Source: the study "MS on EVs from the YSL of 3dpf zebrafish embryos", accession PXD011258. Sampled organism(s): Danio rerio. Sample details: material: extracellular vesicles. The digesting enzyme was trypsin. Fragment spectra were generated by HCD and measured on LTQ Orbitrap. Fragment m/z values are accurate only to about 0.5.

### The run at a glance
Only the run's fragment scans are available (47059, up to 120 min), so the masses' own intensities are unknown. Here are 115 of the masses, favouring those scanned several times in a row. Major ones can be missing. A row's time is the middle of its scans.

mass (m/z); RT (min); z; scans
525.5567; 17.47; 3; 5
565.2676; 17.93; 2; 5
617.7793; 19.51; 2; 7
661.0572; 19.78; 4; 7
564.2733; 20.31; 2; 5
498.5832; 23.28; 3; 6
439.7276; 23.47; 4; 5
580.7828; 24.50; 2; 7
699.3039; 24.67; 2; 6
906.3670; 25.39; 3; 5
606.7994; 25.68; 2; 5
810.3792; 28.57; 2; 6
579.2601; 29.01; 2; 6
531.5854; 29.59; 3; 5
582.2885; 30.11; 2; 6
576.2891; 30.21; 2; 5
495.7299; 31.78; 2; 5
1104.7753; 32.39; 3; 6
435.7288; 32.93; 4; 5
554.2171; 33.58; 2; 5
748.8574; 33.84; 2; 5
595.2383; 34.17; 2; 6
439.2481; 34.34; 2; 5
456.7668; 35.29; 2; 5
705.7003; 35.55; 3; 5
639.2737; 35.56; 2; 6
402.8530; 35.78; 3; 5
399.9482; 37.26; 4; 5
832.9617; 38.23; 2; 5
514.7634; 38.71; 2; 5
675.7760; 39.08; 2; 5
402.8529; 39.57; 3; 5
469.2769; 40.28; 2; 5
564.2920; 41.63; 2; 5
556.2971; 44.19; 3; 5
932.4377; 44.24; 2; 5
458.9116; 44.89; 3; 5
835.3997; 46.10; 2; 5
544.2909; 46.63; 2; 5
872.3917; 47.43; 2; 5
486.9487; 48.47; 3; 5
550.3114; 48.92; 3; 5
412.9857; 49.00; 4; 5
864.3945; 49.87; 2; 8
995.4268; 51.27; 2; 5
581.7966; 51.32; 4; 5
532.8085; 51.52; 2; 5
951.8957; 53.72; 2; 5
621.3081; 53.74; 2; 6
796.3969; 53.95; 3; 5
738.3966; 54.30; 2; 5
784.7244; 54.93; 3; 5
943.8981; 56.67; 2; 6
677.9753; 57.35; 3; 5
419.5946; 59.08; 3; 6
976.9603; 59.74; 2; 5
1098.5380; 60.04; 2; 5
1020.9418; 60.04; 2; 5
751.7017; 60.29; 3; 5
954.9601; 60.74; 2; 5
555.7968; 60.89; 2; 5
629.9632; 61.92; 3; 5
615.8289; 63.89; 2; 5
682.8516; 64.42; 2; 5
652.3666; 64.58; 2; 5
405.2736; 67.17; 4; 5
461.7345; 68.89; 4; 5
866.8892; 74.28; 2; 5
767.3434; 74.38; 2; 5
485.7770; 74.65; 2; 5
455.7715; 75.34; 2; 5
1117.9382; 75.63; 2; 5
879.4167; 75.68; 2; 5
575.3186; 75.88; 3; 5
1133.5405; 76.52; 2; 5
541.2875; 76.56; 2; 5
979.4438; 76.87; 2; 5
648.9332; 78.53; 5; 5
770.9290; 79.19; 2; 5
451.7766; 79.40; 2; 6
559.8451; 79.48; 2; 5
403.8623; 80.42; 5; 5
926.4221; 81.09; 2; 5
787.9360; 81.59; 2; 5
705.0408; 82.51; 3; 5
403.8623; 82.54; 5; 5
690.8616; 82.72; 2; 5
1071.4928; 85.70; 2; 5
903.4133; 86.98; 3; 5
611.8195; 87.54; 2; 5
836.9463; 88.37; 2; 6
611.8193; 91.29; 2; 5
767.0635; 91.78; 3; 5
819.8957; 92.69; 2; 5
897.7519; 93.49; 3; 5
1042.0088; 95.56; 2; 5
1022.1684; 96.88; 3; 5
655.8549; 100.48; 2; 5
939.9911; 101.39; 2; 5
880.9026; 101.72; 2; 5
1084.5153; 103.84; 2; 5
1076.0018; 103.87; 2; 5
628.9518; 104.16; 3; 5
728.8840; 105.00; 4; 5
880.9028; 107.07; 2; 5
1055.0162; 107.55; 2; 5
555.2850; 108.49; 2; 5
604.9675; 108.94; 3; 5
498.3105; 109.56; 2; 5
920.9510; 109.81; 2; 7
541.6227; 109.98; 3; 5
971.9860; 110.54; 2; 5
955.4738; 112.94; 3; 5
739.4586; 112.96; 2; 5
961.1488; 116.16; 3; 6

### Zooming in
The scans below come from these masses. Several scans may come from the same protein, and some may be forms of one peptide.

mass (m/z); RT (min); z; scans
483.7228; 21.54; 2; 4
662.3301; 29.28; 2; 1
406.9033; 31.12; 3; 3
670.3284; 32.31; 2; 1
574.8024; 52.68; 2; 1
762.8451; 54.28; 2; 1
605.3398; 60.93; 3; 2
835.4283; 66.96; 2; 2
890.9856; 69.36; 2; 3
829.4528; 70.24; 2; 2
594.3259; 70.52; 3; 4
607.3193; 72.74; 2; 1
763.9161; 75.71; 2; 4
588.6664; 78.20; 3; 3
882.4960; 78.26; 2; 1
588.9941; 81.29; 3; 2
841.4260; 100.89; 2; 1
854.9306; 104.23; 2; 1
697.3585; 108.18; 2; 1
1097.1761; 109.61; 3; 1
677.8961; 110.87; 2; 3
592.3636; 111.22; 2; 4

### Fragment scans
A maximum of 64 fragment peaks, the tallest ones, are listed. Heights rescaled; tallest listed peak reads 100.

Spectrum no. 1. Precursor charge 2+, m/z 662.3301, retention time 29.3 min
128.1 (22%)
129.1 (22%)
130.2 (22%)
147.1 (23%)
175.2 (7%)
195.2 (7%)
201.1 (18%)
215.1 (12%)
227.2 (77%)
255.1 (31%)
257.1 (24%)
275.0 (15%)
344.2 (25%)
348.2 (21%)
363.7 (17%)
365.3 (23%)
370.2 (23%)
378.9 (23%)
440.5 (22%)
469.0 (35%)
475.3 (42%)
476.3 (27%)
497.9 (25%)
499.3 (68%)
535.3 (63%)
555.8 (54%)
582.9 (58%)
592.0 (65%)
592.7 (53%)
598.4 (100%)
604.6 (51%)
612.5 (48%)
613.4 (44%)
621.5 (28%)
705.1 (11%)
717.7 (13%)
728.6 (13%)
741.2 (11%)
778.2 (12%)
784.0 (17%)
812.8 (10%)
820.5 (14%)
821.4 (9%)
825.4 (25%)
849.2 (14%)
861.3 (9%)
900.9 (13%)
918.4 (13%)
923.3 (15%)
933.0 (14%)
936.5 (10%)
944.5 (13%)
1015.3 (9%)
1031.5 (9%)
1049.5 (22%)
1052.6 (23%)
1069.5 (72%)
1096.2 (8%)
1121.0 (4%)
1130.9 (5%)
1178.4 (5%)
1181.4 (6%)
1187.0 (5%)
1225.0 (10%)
Top hit: [Delta:H(2)C(2)]-VEDEVNHSIQK - medium
Source protein: Tetraspanin (tspan3a, Q4V915), if the peptide is right
Matched peaks: 147.1 -> y1, 275.0 -> y2, 475.3 -> y4, 612.5 -> y5, 363.7 -> y6++, 825.4 -> y7, 1069.5 -> y9, 535.3 -> y9++, 255.1 -> b2, 370.2 -> b3, 499.3 -> b4, 598.4 -> b5, 849.2 -> b7, 936.5 -> b8, 1049.5 -> b9, 257.1 -> y2-H2O, 1052.6 -> y9-NH3, 1181.4 -> y10-NH3, 918.4 -> b8-H2O, 1031.5 -> b9-H2O, 227.2 -> a2, 469.0 -> b8++ or y8-H2O++

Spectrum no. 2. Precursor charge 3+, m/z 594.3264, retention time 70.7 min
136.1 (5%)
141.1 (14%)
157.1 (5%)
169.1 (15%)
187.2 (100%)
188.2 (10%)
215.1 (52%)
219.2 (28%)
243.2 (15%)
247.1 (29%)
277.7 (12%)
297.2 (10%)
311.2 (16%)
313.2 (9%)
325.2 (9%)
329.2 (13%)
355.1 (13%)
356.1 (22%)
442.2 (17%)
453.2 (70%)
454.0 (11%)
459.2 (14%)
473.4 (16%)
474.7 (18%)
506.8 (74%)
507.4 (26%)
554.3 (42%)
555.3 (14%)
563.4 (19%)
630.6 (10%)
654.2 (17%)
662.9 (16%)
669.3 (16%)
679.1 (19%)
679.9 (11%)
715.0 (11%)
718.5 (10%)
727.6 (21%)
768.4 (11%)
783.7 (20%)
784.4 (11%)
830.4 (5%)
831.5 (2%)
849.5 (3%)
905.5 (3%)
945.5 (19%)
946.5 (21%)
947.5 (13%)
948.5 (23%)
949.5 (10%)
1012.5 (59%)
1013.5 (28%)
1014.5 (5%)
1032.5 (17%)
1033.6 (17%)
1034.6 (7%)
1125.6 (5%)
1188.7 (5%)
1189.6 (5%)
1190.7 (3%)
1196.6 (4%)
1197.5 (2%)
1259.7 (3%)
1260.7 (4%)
Top hit: TIIEQALPM[Oxidation]VN[Deamidated]GPKPR - fairly high
Source protein: Vitellogenin 2 (vtg2, Q1MTC4)
Matched peaks: 554.3 -> y5, 277.7 -> y5++, 669.3 -> y6, 768.4 -> y7, 1012.5 -> y9, 506.8 -> y9++, 1125.6 -> y10, 563.4 -> y10++, 1196.6 -> y11, 662.9 -> y12++, 727.6 -> y13++, 783.7 -> y14++, 215.1 -> b2, 507.4 -> b9++, 157.1 -> y1-H2O, 718.5 -> y13-H2O++, 849.5 -> b8-NH3, 187.2 -> a2, 555.3 -> y5 iso1, 1197.5 -> y11 iso1

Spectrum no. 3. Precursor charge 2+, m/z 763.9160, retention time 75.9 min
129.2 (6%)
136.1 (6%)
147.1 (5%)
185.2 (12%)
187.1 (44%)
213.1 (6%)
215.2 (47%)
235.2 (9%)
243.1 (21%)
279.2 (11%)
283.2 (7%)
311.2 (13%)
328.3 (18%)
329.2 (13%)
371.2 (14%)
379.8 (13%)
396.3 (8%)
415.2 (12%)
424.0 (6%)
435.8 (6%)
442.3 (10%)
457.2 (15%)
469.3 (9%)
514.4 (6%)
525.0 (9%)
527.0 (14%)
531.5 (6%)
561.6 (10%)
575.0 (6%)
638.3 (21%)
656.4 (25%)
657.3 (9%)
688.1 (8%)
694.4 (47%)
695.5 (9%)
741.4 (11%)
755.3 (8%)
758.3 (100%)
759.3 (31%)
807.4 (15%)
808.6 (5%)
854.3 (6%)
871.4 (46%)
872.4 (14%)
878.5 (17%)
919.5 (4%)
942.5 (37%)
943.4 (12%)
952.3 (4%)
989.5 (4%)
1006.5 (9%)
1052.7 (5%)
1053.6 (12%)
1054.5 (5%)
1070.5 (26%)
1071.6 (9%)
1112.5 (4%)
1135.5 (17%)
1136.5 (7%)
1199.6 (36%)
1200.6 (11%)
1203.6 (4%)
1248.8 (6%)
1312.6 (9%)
Relative to scan 2, the neutral mass is about 254.14 Da lighter. The peaks in common include scan 2's b2. Shifted by that mass, divided by the ion's charge: that scan's y6 to 415.2 (y4 here), y7 to 514.4 (y5 here), y9 to 758.3 (y7 here), y9++ to 379.8 (y7++ here), y10 to 871.4 (y8 here).
Top hit: TIIEQALPM[Oxidation]VNGPK - fairly high / TIIEQALP[Oxidation]MVNGPK - very low
These differ only in where the modification sits.
Source protein: Vitellogenin 2 (vtg2, Q1MTC4)
Matched peaks (top candidate): 147.1 -> y1, 415.2 -> y4, 514.4 -> y5, 758.3 -> y7, 379.8 -> y7++, 871.4 -> y8, 942.5 -> y9, 1070.5 -> y10, 1199.6 -> y11, 1312.6 -> y12, 215.2 -> b2, 328.3 -> b3, 457.2 -> b4, 656.4 -> b6, 1112.5 -> b10, 129.2 -> y1-H2O, 283.2 -> y3-H2O, 1053.6 -> y10-NH3, 311.2 -> b3-NH3, 638.3 -> b6-H2O, 187.1 -> a2, 741.4 -> y7-NH3 or a7, 657.3 -> b6 iso1, 759.3 -> y7 iso1, 872.4 -> y8 iso1, 943.4 -> y9 iso1, 1054.5 -> y10-NH3 iso1, 1071.6 -> y10 iso1, 1200.6 -> y11 iso1

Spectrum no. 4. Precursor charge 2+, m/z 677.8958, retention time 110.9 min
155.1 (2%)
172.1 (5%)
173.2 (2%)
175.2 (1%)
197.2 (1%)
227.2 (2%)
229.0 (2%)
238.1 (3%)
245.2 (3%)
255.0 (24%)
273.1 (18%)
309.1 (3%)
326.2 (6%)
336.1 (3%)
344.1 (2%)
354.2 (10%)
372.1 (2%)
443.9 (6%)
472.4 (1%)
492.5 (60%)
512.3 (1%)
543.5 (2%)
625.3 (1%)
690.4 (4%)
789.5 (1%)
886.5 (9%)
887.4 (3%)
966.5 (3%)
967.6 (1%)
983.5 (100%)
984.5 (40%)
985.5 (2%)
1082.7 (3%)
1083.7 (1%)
Top hit: GNTVPPVFAIIAR - high
Source protein: Vitellogenin 2 (vtg2, Q1MTC4)
Matched peaks: 175.2 -> y1, 472.4 -> y4, 690.4 -> y6, 886.5 -> y8, 443.9 -> y8++, 983.5 -> y9, 492.5 -> y9++, 1082.7 -> y10, 172.1 -> b2, 273.1 -> b3, 372.1 -> b4, 966.5 -> y9-NH3, 155.1 -> b2-NH3, 255.0 -> b3-H2O, 354.2 -> b4-H2O, 245.2 -> a3, 344.1 -> a4, 887.4 -> y8 iso1, 967.6 -> y9-NH3 iso1, 984.5 -> y9 iso1, 1083.7 -> y10 iso1

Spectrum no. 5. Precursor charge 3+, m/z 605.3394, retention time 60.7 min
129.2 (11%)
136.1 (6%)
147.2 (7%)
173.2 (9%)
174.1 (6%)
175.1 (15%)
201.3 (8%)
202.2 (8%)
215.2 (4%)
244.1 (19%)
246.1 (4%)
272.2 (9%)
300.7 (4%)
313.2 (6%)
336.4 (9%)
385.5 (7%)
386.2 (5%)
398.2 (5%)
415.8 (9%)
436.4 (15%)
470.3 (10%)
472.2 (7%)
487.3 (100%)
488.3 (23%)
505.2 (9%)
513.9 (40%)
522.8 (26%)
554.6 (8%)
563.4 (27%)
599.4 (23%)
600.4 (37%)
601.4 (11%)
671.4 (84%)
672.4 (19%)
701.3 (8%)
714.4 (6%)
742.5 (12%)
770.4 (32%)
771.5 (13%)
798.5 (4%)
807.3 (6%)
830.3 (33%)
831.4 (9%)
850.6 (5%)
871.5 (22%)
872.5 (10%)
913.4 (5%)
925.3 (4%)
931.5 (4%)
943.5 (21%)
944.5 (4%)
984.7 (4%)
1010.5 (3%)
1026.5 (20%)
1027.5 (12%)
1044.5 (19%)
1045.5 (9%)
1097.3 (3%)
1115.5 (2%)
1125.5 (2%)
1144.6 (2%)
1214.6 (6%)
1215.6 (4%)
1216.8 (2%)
Top hit: NSEKELELTVALPSKR - high
Source protein: Vitellogenin 2 (vtg2, Q1MTC4)
Matched peaks: 175.1 -> y1, 487.3 -> y4, 244.1 -> y4++, 600.4 -> y5, 300.7 -> y5++, 671.4 -> y6, 336.4 -> y6++, 770.4 -> y7, 871.5 -> y8, 436.4 -> y8++, 984.7 -> y9, 742.5 -> y13++, 850.6 -> y15++, 202.2 -> b2, 701.3 -> b6, 830.3 -> b7, 415.8 -> b7++, 943.5 -> b8, 472.2 -> b8++, 1044.5 -> b9, 522.8 -> b9++, 1214.6 -> b11, 470.3 -> y4-NH3, 1026.5 -> b9-H2O, 513.9 -> b9-H2O++, 1125.5 -> b10-H2O, 563.4 -> b10-H2O++, 488.3 -> y4 iso1, 601.4 -> y5 iso1, 672.4 -> y6 iso1, 771.5 -> y7 iso1, 831.4 -> b7 iso1, 872.5 -> y8 iso1, 944.5 -> b8 iso1, 1027.5 -> b9-H2O iso1, 1045.5 -> b9 iso1, 1215.6 -> b11 iso1

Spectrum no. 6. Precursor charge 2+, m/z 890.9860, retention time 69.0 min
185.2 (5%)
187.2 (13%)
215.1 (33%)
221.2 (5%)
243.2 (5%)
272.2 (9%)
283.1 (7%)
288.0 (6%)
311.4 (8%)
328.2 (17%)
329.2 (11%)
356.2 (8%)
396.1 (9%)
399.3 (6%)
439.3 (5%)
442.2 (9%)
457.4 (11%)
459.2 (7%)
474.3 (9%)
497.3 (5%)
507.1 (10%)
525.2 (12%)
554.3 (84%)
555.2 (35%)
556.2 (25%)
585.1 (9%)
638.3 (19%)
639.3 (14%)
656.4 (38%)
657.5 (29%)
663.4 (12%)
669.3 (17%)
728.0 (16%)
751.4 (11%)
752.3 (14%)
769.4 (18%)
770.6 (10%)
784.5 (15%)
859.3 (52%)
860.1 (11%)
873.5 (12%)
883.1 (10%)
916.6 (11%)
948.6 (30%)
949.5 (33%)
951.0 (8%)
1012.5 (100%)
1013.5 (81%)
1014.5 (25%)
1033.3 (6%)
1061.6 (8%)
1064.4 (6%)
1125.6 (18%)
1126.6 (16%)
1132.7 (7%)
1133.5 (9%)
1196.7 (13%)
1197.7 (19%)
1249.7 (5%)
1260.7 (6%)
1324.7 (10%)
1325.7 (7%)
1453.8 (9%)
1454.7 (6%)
Same neutral mass as scan 2, at another charge, but 2 min earlier. The peaks in common include scan 2's b2, y5, y6, y9, y10, y11 and y12++.
Top hit: TIIEQALPM[Oxidation]VN[Deamidated]GPKPR - fairly high
Source protein: Vitellogenin 2 (vtg2, Q1MTC4)
Matched peaks: 272.2 -> y2, 497.3 -> y4, 554.3 -> y5, 669.3 -> y6, 1012.5 -> y9, 1125.6 -> y10, 1196.7 -> y11, 1324.7 -> y12, 663.4 -> y12++, 1453.8 -> y13, 215.1 -> b2, 328.2 -> b3, 656.4 -> b6, 769.4 -> b7, 439.3 -> b4-H2O, 638.3 -> b6-H2O, 752.3 -> b7-NH3, 187.2 -> a2, 751.4 -> b7-H2O or y7-NH3, 555.2 -> y5 iso1, 770.6 -> b7 iso1, 1126.6 -> y10 iso1, 1325.7 -> y12 iso1, 1454.7 -> y13 iso1

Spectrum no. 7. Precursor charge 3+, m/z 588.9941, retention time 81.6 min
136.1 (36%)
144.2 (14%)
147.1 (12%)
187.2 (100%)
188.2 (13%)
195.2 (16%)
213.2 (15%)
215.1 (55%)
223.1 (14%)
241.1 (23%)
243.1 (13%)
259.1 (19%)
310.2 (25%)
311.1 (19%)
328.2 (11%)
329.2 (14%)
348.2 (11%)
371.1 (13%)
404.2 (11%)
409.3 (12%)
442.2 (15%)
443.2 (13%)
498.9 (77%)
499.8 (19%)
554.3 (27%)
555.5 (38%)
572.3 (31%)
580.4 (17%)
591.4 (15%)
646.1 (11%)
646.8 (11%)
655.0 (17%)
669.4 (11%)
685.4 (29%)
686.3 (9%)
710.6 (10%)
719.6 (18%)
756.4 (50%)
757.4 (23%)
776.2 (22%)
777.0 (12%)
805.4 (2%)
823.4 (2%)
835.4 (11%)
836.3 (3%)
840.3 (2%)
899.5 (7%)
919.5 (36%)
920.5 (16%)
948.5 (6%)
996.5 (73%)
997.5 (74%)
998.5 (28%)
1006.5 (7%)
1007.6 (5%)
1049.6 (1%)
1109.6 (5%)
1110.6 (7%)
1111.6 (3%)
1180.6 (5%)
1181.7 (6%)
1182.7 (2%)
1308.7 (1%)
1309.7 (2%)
Compared with scan 2, the neutral mass is about 16.00 Da lighter. Shared peaks include that scan's b2, y5 and y6. Moved by the same mass, divided by the ion's charge: scan 2's y9 to 996.5, y9++ to 498.9, y10 to 1109.6, y10++ to 555.5, y11 to 1180.6.
Top hit: TIIEQALPMVN[Deamidated]GPKPR - high
Source protein: Vitellogenin 2 (vtg2, Q1MTC4)
Matched peaks: 554.3 -> y5, 669.4 -> y6, 899.5 -> y8, 996.5 -> y9, 498.9 -> y9++, 1109.6 -> y10, 555.5 -> y10++, 1180.6 -> y11, 1308.7 -> y12, 655.0 -> y12++, 719.6 -> y13++, 776.2 -> y14++, 215.1 -> b2, 328.2 -> b3, 997.5 -> b9, 710.6 -> y13-H2O++, 823.4 -> y15-H2O++, 310.2 -> b3-H2O, 187.2 -> a2, 998.5 -> b9 iso1

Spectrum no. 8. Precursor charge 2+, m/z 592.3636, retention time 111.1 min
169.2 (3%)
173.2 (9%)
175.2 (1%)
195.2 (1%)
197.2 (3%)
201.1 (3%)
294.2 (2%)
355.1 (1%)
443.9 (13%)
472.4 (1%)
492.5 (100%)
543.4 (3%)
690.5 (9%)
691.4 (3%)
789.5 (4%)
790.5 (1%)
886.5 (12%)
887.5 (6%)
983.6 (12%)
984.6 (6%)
Compared with scan 4, the neutral mass is about 171.06 Da lighter. Shared peaks include scan 4's y1, y4, y6, y8, y8++, y9 and y9++. Shifted by that mass: that scan's b4 to 201.1 (b2 here).
Top hit: TVPPVFAIIAR - high
Source protein: Vitellogenin 2 (vtg2, Q1MTC4)
Matched peaks: 175.2 -> y1, 472.4 -> y4, 543.4 -> y5, 690.5 -> y6, 789.5 -> y7, 886.5 -> y8, 443.9 -> y8++, 983.6 -> y9, 492.5 -> y9++, 201.1 -> b2, 173.2 -> a2, 691.4 -> y6 iso1, 790.5 -> y7 iso1, 887.5 -> y8 iso1, 984.6 -> y9 iso1

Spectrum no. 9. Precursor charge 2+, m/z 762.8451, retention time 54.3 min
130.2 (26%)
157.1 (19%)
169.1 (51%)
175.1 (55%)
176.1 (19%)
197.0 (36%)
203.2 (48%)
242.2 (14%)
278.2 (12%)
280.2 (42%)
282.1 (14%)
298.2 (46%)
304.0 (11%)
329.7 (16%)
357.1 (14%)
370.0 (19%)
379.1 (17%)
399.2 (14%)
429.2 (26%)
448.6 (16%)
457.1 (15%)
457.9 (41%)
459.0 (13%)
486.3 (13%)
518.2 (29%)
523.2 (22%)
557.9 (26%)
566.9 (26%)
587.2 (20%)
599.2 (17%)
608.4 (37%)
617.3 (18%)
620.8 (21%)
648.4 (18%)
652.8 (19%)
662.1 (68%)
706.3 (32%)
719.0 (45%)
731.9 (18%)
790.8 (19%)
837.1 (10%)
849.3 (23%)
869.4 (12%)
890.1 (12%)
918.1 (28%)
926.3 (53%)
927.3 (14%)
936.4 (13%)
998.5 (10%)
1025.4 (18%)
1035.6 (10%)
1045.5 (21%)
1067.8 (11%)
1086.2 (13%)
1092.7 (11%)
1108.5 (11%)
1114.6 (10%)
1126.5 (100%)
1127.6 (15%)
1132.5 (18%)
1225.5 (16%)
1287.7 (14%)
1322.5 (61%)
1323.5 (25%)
Top hit: TTPVTVGYHC[Carbamidomethyl]MSTA - high
Source protein: Vitellogenin 2 (vtg2, Q1MTC4)
Matched peaks: 278.2 -> y3, 706.3 -> y6, 869.4 -> y7, 926.3 -> y8, 1025.4 -> y9, 1126.5 -> y10, 1225.5 -> y11, 1322.5 -> y12, 662.1 -> y12++, 203.2 -> b2, 399.2 -> b4, 599.2 -> b6, 1108.5 -> y10-H2O, 282.1 -> b3-H2O, 175.1 -> a2, 927.3 -> y8 iso1, 1127.6 -> y10 iso1, 1323.5 -> y12 iso1

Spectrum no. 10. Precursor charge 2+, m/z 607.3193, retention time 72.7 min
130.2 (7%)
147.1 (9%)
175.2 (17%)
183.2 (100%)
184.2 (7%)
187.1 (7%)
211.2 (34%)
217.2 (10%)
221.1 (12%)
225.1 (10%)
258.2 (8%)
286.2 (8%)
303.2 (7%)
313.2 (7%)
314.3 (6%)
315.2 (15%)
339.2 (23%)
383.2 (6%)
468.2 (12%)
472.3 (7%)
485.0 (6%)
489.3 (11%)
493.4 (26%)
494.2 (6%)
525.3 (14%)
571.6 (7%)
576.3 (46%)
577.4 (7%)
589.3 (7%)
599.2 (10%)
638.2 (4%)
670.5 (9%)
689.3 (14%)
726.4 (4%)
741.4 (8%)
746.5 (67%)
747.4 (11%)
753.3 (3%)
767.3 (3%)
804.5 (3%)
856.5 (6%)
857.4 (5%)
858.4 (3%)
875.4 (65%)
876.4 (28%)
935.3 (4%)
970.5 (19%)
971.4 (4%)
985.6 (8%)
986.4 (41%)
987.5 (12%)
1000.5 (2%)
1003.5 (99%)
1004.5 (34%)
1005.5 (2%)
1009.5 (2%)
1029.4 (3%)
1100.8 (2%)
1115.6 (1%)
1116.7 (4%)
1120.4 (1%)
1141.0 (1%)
Top hit: [Delta:H(2)C(2)]-ALQEGISWQR - fairly high
Source protein: Vitellogenin 2 (vtg2, Q1MTC4)
Matched peaks: 175.2 -> y1, 303.2 -> y2, 489.3 -> y3, 576.3 -> y4, 689.3 -> y5, 746.5 -> y6, 875.4 -> y7, 1003.5 -> y8, 1116.7 -> y9, 211.2 -> b2, 339.2 -> b3, 468.2 -> b4, 525.3 -> b5, 638.2 -> b6, 286.2 -> y2-NH3, 472.3 -> y3-NH3, 985.6 -> y8-H2O, 493.4 -> y8-H2O++, 183.2 -> a2, 599.2 -> prec-NH3++, 577.4 -> y4 iso1, 747.4 -> y6 iso1, 876.4 -> y7 iso1, 1004.5 -> y8 iso1

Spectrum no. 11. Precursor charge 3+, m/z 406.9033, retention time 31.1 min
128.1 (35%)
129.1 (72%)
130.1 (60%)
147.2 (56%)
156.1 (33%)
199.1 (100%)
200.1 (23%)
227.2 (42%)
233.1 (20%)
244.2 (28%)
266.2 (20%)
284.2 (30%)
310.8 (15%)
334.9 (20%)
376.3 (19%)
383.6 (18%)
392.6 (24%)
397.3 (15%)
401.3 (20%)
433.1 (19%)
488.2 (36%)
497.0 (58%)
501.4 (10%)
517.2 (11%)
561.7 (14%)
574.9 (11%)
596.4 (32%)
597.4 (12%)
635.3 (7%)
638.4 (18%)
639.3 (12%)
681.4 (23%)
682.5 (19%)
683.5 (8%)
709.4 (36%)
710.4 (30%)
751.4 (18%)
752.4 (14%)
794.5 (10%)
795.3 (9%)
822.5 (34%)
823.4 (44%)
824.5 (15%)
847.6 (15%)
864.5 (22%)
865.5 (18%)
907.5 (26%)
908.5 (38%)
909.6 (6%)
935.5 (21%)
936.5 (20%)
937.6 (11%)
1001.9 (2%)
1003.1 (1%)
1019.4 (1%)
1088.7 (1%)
Top hit: [Delta:H(2)C(2)]-AEARPSIAIHK - medium
Source protein: Vitellogenin 2 (vtg2, Q1MTC4), if the peptide is right
Matched peaks: 147.2 -> y1, 284.2 -> y2, 397.3 -> y3, 334.9 -> y6++, 383.6 -> y7++, 497.0 -> y9++, 561.7 -> y10++, 227.2 -> b2, 638.4 -> b6, 751.4 -> b7, 376.3 -> b7++, 822.5 -> b8, 935.5 -> b9, 129.1 -> y1-H2O, 266.2 -> y2-H2O, 310.8 -> b6-H2O++, 199.1 -> a2, 401.3 -> prec-H2O+++

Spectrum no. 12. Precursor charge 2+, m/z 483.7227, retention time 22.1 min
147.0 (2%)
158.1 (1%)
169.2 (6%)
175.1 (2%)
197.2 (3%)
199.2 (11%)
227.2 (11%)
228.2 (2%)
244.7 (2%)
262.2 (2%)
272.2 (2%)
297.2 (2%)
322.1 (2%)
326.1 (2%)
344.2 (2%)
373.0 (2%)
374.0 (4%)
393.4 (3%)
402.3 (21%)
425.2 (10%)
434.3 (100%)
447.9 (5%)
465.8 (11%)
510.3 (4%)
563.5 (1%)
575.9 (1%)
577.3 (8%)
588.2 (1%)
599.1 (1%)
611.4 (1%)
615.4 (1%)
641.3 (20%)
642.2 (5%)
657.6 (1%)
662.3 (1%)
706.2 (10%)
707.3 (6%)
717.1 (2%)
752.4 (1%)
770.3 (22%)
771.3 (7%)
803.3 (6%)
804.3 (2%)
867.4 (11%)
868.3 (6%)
Top hit: VPEMTM[Oxidation]SR - medium / VPEM[Oxidation]TMSR - very low
These differ only in where the modification sits.
Source protein: Vitellogenin 2 (vtg2, Q1MTC4)
Matched peaks (top candidate): 262.2 -> y2, 510.3 -> y4, 641.3 -> y5, 770.3 -> y6, 867.4 -> y7, 434.3 -> y7++, 197.2 -> b2, 326.1 -> b3, 425.2 -> y7-H2O++, 169.2 -> a2, 642.2 -> y5 iso1, 771.3 -> y6 iso1, 868.3 -> y7 iso1

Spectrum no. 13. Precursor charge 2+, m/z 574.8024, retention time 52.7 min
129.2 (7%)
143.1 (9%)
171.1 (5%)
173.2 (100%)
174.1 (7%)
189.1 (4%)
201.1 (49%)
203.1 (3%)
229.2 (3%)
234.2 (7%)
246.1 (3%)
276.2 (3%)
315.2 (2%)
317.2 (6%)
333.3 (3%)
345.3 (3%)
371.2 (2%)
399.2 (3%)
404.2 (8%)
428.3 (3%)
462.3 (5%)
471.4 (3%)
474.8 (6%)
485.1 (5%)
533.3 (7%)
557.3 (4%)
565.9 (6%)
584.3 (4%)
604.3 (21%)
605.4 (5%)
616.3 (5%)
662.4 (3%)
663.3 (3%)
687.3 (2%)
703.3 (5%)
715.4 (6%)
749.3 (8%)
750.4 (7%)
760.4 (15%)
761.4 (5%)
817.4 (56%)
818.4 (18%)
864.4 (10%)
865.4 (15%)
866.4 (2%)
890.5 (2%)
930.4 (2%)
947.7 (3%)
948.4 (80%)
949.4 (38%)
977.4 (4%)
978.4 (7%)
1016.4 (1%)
Top hit: TVMGGVAEAVSK - high
Source protein: Embryonic alpha globin e1 (hbae1.1, Q7ZT21)
Matched peaks: 234.2 -> y2, 333.3 -> y3, 404.2 -> y4, 533.3 -> y5, 604.3 -> y6, 703.3 -> y7, 760.4 -> y8, 817.4 -> y9, 948.4 -> y10, 474.8 -> y10++, 201.1 -> b2, 616.3 -> b7, 315.2 -> y3-H2O, 930.4 -> y10-H2O, 371.2 -> b4-H2O, 428.3 -> b5-H2O, 173.2 -> a2, 565.9 -> prec-H2O++, 605.4 -> y6 iso1, 761.4 -> y8 iso1, 818.4 -> y9 iso1, 949.4 -> y10 iso1

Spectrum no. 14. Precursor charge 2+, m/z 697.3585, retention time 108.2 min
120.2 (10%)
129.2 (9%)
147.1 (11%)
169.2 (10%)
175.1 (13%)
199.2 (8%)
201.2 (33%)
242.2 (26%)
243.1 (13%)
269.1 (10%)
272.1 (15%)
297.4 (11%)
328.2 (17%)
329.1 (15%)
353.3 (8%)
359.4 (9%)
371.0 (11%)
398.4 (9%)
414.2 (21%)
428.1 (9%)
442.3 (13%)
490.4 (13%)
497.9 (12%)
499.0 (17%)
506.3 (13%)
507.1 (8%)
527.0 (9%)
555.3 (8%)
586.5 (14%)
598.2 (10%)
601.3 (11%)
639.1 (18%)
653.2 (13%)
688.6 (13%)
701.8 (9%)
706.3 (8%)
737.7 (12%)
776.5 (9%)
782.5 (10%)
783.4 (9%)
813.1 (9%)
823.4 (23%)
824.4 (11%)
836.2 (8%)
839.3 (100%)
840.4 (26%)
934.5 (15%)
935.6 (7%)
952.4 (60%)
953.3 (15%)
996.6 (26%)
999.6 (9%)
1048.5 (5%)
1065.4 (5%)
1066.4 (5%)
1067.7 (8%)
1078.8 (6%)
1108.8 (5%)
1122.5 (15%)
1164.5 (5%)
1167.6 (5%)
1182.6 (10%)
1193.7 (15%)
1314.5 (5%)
Top hit: AEAGLLGEFP[Oxidation]AFR - medium
Source protein: Vitellogenin 2 (vtg2, Q1MTC4), if the peptide is right
Matched peaks: 175.1 -> y1, 506.3 -> y4, 653.2 -> y5, 782.5 -> y6, 839.3 -> y7, 952.4 -> y8, 1065.4 -> y9, 1122.5 -> y10, 1193.7 -> y11, 201.2 -> b2, 272.1 -> b3, 442.3 -> b5, 555.3 -> b6, 934.5 -> y8-H2O, 1048.5 -> y9-NH3, 414.2 -> a5, 688.6 -> prec-H2O++, 120.2 -> imm. F, 840.4 -> y7 iso1, 953.3 -> y8 iso1

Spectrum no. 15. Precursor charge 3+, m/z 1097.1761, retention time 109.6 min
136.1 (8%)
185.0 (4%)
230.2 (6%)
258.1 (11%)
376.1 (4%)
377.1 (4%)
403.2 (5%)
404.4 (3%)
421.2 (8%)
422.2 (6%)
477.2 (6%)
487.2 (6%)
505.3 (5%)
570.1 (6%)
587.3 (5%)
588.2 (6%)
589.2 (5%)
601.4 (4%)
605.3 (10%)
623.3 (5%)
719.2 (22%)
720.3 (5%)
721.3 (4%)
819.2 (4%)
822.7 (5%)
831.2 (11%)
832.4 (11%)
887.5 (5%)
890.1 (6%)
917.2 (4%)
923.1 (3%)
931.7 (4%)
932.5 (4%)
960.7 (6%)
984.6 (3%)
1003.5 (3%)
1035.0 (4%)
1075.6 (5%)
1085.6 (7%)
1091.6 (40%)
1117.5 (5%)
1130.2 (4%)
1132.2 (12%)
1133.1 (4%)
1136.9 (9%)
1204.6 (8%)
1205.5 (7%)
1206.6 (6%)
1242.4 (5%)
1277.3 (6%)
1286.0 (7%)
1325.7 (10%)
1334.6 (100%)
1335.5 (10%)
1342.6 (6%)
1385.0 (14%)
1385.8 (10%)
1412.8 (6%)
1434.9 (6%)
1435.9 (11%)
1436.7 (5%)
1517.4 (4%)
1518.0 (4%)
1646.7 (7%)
Top hit: QEYTTPSGYLTESSVSFAHSWVLPAESC[Carbamidomethyl]R - high
Source protein: Vitellogenin 2 (vtg2, Q1MTC4)
Matched peaks: 719.2 -> y6, 832.4 -> y7, 1117.5 -> y9, 1204.6 -> y10, 1412.8 -> y12, 1646.7 -> y14, 960.7 -> y17++, 1075.6 -> y19++, 1132.2 -> y20++, 1242.4 -> y22++, 1385.0 -> y25++, 258.1 -> b2, 421.2 -> b3, 623.3 -> b5, 1434.9 -> b26++, 403.2 -> b3-H2O, 505.3 -> b4-NH3, 605.3 -> b5-H2O, 230.2 -> a2, 1342.6 -> a12, 1334.6 -> b24++ or y24++, 1091.6 -> prec-H2O+++, 136.1 -> imm. Y, 1205.5 -> y10 iso1

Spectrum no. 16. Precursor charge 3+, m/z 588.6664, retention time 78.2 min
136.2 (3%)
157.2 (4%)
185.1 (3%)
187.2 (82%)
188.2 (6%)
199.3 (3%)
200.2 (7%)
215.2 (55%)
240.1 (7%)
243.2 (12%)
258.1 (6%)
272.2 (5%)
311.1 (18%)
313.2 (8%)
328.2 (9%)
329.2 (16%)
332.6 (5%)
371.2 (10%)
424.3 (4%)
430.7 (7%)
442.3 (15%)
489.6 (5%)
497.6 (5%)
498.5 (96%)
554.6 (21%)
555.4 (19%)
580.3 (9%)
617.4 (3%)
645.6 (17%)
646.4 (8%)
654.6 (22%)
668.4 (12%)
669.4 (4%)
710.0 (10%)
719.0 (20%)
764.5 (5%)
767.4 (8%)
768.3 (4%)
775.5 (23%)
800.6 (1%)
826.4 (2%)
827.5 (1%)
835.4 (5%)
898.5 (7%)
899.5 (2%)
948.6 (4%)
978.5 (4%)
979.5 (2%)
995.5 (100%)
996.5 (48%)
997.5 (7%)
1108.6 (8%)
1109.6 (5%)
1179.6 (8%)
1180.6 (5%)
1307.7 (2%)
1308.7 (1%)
Relative to scan 7, this peptide measures about 0.98 Da lighter. The peaks in common include scan 7's b2, b3, y9++ and y12++.
Top hit: TIIEQALPMVNGPKPR - high
Source protein: Vitellogenin 2 (vtg2, Q1MTC4)
Matched peaks: 272.2 -> y2, 668.4 -> y6, 767.4 -> y7, 898.5 -> y8, 995.5 -> y9, 498.5 -> y9++, 1108.6 -> y10, 1179.6 -> y11, 1307.7 -> y12, 654.6 -> y12++, 719.0 -> y13++, 775.5 -> y14++, 215.2 -> b2, 328.2 -> b3, 329.2 -> b6++, 157.2 -> y1-H2O, 978.5 -> y9-NH3, 710.0 -> y13-H2O++, 187.2 -> a2, 669.4 -> y6 iso1, 768.3 -> y7 iso1, 899.5 -> y8 iso1, 979.5 -> y9-NH3 iso1, 996.5 -> y9 iso1, 1109.6 -> y10 iso1, 1180.6 -> y11 iso1, 1308.7 -> y12 iso1

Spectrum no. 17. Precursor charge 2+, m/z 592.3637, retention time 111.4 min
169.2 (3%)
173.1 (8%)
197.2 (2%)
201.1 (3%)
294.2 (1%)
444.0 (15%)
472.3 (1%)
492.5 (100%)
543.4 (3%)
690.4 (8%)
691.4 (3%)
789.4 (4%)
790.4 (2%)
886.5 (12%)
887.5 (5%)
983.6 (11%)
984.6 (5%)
The same precursor as scan 8 and at about the same time. The peaks in common include scan 8's y4, y5, y6, y7, y8, y8++, y9 and y9++.
Top hit: TVPPVFAIIAR - high
Source protein: Vitellogenin 2 (vtg2, Q1MTC4)
Matched peaks: 472.3 -> y4, 543.4 -> y5, 690.4 -> y6, 789.4 -> y7, 886.5 -> y8, 444.0 -> y8++, 983.6 -> y9, 492.5 -> y9++, 201.1 -> b2, 173.1 -> a2, 691.4 -> y6 iso1, 790.4 -> y7 iso1, 887.5 -> y8 iso1, 984.6 -> y9 iso1

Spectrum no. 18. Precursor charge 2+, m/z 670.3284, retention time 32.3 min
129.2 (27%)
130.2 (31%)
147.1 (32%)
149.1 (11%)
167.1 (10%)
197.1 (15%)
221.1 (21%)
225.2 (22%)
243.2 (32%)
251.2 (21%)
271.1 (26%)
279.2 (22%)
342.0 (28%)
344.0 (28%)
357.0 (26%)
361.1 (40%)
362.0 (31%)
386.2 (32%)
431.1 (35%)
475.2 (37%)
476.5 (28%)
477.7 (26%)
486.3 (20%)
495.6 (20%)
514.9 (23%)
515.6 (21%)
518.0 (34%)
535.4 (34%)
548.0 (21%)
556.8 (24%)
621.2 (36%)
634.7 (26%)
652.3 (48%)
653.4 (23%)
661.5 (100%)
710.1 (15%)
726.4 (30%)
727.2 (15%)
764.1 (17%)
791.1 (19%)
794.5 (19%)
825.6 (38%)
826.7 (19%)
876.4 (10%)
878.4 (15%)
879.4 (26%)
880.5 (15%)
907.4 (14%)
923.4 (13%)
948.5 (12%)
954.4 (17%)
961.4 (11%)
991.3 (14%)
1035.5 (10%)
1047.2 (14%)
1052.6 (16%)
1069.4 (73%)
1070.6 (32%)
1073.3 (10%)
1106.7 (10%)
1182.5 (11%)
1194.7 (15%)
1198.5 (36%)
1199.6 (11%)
Top hit: [Acetyl]-VEDEVNHSIQK - medium
Source protein: Tetraspanin (tspan3a, Q4V915), if the peptide is right
Matched peaks: 147.1 -> y1, 475.2 -> y4, 726.4 -> y6, 825.6 -> y7, 954.4 -> y8, 1069.4 -> y9, 535.4 -> y9++, 1198.5 -> y10, 271.1 -> b2, 386.2 -> b3, 129.2 -> y1-H2O, 1052.6 -> y9-NH3, 243.2 -> a2, 661.5 -> prec-H2O++, 727.2 -> y6 iso1, 826.7 -> y7 iso1, 1070.6 -> y9 iso1, 1199.6 -> y10 iso1

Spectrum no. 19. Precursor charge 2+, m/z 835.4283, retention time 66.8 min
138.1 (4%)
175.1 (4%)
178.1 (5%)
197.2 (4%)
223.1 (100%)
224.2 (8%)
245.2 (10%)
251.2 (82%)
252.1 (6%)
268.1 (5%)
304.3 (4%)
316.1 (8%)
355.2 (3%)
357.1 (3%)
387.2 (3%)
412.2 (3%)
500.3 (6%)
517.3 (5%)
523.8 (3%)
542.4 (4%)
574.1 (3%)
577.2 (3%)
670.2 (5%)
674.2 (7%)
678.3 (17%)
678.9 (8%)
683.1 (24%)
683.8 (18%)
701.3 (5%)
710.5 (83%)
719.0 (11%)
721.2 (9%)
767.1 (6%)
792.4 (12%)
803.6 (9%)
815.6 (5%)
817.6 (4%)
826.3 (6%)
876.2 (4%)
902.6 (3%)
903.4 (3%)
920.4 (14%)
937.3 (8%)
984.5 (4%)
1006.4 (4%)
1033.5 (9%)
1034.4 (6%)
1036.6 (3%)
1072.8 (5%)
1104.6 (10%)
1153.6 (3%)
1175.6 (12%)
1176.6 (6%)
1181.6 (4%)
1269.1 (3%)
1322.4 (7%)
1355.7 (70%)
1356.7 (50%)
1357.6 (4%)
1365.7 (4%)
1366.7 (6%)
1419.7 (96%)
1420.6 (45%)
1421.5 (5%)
Top hit: HIPM[Oxidation]AALQAGFNVER - high
Source protein: Vitellogenin 2 (vtg2, Q1MTC4)
Matched peaks: 175.1 -> y1, 304.3 -> y2, 517.3 -> y4, 721.2 -> y6, 792.4 -> y7, 920.4 -> y8, 1033.5 -> y9, 1104.6 -> y10, 1175.6 -> y11, 1419.7 -> y13, 710.5 -> y13++, 767.1 -> y14++, 251.2 -> b2, 1006.4 -> b10, 1153.6 -> b11, 1366.7 -> b13, 683.8 -> b13++, 500.3 -> y4-NH3, 903.4 -> y8-NH3, 223.1 -> a2, 1034.4 -> y9 iso1, 1176.6 -> y11 iso1, 1420.6 -> y13 iso1

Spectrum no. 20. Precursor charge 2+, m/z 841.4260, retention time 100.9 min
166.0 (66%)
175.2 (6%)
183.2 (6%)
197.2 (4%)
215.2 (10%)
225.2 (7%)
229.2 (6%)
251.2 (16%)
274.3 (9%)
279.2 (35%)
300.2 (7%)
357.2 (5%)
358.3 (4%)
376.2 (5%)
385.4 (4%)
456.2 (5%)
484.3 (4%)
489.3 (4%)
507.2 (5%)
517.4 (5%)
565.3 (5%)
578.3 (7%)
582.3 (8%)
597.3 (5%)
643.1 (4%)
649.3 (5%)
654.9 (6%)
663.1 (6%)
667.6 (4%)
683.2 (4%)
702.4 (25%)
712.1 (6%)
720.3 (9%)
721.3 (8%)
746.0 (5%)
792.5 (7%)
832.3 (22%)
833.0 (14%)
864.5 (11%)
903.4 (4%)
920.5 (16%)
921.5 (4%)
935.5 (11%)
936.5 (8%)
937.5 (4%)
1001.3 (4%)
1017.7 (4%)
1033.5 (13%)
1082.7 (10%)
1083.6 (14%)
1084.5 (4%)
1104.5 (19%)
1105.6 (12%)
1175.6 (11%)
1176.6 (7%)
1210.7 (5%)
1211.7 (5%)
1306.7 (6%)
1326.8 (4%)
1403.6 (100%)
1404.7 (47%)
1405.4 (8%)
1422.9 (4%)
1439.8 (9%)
Against scan 19, the neutral mass is about 12.00 Da heavier. Recurring here: that scan's y1, y6, y8, y9, y10 and y11.
Top hit: [Formyl]-HIPMAALQAGFNVER - fairly high
Source protein: Vitellogenin 2 (vtg2, Q1MTC4)
Matched peaks: 175.2 -> y1, 721.3 -> y6, 920.5 -> y8, 1033.5 -> y9, 1104.5 -> y10, 1175.6 -> y11, 1306.7 -> y12, 1403.6 -> y13, 702.4 -> y13++, 166.0 -> b1, 279.2 -> b2, 376.2 -> b3, 507.2 -> b4, 578.3 -> b5, 649.3 -> b6, 903.4 -> y8-NH3, 251.2 -> a2, 832.3 -> prec-H2O++, 921.5 -> y8 iso1, 1105.6 -> y10 iso1, 1176.6 -> y11 iso1, 1404.7 -> y13 iso1

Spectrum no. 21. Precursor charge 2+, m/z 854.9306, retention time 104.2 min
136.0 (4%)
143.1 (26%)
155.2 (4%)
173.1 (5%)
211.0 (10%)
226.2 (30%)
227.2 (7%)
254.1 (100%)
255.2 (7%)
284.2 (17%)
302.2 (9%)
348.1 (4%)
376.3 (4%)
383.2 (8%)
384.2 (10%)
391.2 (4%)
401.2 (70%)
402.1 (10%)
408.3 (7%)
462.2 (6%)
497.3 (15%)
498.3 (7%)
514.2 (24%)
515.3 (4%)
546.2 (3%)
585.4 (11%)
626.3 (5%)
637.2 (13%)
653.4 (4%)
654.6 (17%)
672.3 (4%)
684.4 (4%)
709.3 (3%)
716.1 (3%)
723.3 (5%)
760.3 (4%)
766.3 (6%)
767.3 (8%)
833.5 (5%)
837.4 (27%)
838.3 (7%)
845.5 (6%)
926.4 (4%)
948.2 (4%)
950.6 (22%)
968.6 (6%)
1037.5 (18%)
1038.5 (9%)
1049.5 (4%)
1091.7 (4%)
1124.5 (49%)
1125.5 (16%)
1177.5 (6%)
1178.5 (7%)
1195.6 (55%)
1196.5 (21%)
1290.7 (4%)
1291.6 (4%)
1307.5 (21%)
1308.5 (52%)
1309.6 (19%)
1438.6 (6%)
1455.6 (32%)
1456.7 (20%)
Top hit: [Delta:H(2)C(2)]-VQFIASSIAENDNFK - fairly high
Source protein: Vitellogenin 2 (vtg2, Q1MTC4)
Matched peaks: 408.3 -> y3, 637.2 -> y5, 766.3 -> y6, 837.4 -> y7, 950.6 -> y8, 1037.5 -> y9, 1124.5 -> y10, 1195.6 -> y11, 1308.5 -> y12, 1455.6 -> y13, 254.1 -> b2, 401.2 -> b3, 514.2 -> b4, 585.4 -> b5, 672.3 -> b6, 391.2 -> y3-NH3, 1177.5 -> y11-H2O, 1178.5 -> y11-NH3, 1290.7 -> y12-H2O, 1438.6 -> y13-NH3, 383.2 -> b3-H2O, 384.2 -> b3-NH3, 497.3 -> b4-NH3, 926.4 -> b9-NH3, 226.2 -> a2, 654.6 -> b6-H2O or y12++, 402.1 -> b3 iso1, 498.3 -> b4-NH3 iso1, 515.3 -> b4 iso1, 838.3 -> y7 iso1, 1038.5 -> y9 iso1, 1125.5 -> y10 iso1, 1196.5 -> y11 iso1, 1309.6 -> y12 iso1, 1456.7 -> y13 iso1

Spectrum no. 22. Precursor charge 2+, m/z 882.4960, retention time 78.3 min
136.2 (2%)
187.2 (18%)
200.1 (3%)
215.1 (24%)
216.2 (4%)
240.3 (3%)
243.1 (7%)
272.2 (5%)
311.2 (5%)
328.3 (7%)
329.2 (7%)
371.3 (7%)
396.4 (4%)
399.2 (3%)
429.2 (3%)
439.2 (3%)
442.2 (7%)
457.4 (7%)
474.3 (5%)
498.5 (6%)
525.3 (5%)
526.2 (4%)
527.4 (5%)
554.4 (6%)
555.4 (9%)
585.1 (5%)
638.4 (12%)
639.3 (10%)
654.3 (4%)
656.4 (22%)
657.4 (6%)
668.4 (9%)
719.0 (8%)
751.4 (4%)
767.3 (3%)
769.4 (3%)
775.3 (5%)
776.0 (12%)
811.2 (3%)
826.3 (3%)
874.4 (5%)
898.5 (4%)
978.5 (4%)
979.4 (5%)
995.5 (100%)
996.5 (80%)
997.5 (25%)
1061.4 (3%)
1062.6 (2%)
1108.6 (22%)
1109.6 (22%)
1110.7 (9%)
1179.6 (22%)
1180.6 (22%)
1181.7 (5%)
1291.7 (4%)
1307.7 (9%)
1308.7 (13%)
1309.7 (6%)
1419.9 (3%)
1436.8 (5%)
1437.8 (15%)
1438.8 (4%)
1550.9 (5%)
The same neutral mass as scan 16, in a different charge state and at about the same time. The peaks in common include that scan's y7, y8, y9, y10, y11, y12, y12++ and y13++.
Top hit: TIIEQALPMVNGPKPR - high
Source protein: Vitellogenin 2 (vtg2, Q1MTC4)
Matched peaks: 272.2 -> y2, 554.4 -> y5, 668.4 -> y6, 767.3 -> y7, 898.5 -> y8, 995.5 -> y9, 1108.6 -> y10, 1179.6 -> y11, 1307.7 -> y12, 654.3 -> y12++, 1436.8 -> y13, 719.0 -> y13++, 215.1 -> b2, 328.3 -> b3, 457.4 -> b4, 656.4 -> b6, 769.4 -> b7, 978.5 -> y9-NH3, 311.2 -> b3-NH3, 439.2 -> b4-H2O, 638.4 -> b6-H2O, 751.4 -> b7-H2O, 187.2 -> a2, 429.2 -> a4, 657.4 -> b6 iso1, 996.5 -> y9 iso1

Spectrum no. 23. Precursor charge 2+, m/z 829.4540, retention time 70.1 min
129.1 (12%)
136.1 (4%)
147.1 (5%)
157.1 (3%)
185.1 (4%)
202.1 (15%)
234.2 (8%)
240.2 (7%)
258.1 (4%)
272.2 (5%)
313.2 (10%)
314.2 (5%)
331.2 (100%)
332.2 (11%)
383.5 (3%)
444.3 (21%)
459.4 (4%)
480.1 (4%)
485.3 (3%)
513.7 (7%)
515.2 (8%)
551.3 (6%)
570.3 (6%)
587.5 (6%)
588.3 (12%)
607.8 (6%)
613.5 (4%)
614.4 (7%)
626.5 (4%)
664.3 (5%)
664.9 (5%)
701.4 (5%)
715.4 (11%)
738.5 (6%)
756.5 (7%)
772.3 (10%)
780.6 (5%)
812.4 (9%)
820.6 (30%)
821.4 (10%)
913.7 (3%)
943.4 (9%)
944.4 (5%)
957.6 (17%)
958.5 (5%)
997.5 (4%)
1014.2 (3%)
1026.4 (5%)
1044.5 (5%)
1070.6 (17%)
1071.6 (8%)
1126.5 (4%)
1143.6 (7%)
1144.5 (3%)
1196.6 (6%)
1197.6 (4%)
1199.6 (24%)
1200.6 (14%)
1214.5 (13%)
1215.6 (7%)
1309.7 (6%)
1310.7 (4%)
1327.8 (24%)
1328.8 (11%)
Relative to scan 5, the neutral mass is about 156.10 Da lighter. The peaks in common include that scan's b2, b6, b8, b9 and b11. Moved by the same mass, divided by the ion's charge: scan 5's y5 to 444.3 (y4 here), y6 to 515.2 (y5 here), y7 to 614.4 (y6 here), y8 to 715.4 (y7 here), y15++ to 772.3 (y14++ here).
Top hit: NSEKELELTVALPSK - high
Source protein: Vitellogenin 2 (vtg2, Q1MTC4)
Matched peaks: 147.1 -> y1, 234.2 -> y2, 444.3 -> y4, 515.2 -> y5, 614.4 -> y6, 715.4 -> y7, 957.6 -> y9, 1070.6 -> y10, 1199.6 -> y11, 772.3 -> y14++, 202.1 -> b2, 459.4 -> b4, 588.3 -> b5, 701.4 -> b6, 943.4 -> b8, 1044.5 -> b9, 1143.6 -> b10, 1214.5 -> b11, 129.1 -> y1-H2O, 185.1 -> b2-NH3, 570.3 -> b5-H2O, 812.4 -> b7-H2O, 1026.4 -> b9-H2O, 1126.5 -> b10-NH3, 1196.6 -> b11-H2O, 313.2 -> b3-H2O or y3-H2O, 331.2 -> y3 or b3, 1327.8 -> y12 or b12, 820.6 -> prec-H2O++, 944.4 -> b8 iso1, 958.5 -> y9 iso1, 1071.6 -> y10 iso1, 1144.5 -> b10 iso1, 1200.6 -> y11 iso1, 1215.6 -> b11 iso1

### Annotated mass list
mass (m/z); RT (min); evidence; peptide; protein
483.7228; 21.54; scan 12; VPEMTM[Oxidation]SR (site uncertain); vtg2
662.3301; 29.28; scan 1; [Delta:H(2)C(2)]-VEDEVNHSIQK (uncertain); tspan3a, if the peptide is right
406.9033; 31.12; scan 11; [Delta:H(2)C(2)]-AEARPSIAIHK (uncertain); vtg2, if the peptide is right
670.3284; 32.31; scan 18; [Acetyl]-VEDEVNHSIQK (uncertain); tspan3a, if the peptide is right
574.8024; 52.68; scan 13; TVMGGVAEAVSK; hbae1.1
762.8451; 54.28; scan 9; TTPVTVGYHC[Carbamidomethyl]MSTA; vtg2
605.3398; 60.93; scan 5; NSEKELELTVALPSKR; vtg2
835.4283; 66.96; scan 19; HIPM[Oxidation]AALQAGFNVER; vtg2
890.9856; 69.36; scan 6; TIIEQALPM[Oxidation]VN[Deamidated]GPKPR; vtg2
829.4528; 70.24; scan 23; NSEKELELTVALPSK; vtg2
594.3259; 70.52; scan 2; TIIEQALPM[Oxidation]VN[Deamidated]GPKPR; vtg2
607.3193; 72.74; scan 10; [Delta:H(2)C(2)]-ALQEGISWQR; vtg2
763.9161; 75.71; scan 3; TIIEQALPM[Oxidation]VNGPK (site uncertain); vtg2
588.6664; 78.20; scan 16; TIIEQALPMVNGPKPR; vtg2
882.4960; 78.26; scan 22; TIIEQALPMVNGPKPR; vtg2
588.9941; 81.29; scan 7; TIIEQALPMVN[Deamidated]GPKPR; vtg2
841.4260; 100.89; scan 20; [Formyl]-HIPMAALQAGFNVER; vtg2
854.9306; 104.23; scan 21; [Delta:H(2)C(2)]-VQFIASSIAENDNFK; vtg2
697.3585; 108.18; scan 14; AEAGLLGEFP[Oxidation]AFR (uncertain); vtg2, if the peptide is right
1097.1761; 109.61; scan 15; QEYTTPSGYLTESSVSFAHSWVLPAESC[Carbamidomethyl]R; vtg2
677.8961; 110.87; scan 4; GNTVPPVFAIIAR; vtg2
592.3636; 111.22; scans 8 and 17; TVPPVFAIIAR; vtg2

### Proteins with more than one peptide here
- Scans 2, 3, 4, 5, 6, 7, 8, 9, 10, 12, 15, 16, 17, 19, 20, 21, 22 and 23: 12 peptides of Vitellogenin 2 (vtg2, Q1MTC4). These scans cover residues 746-761, 770-779, 1162-1174, 1198-1212, 1278-1292, 1295-1310, 1318-1325, 1512-1540 and 1585-1598 of its 1631 residues. Scans 11 and 14 may belong here too.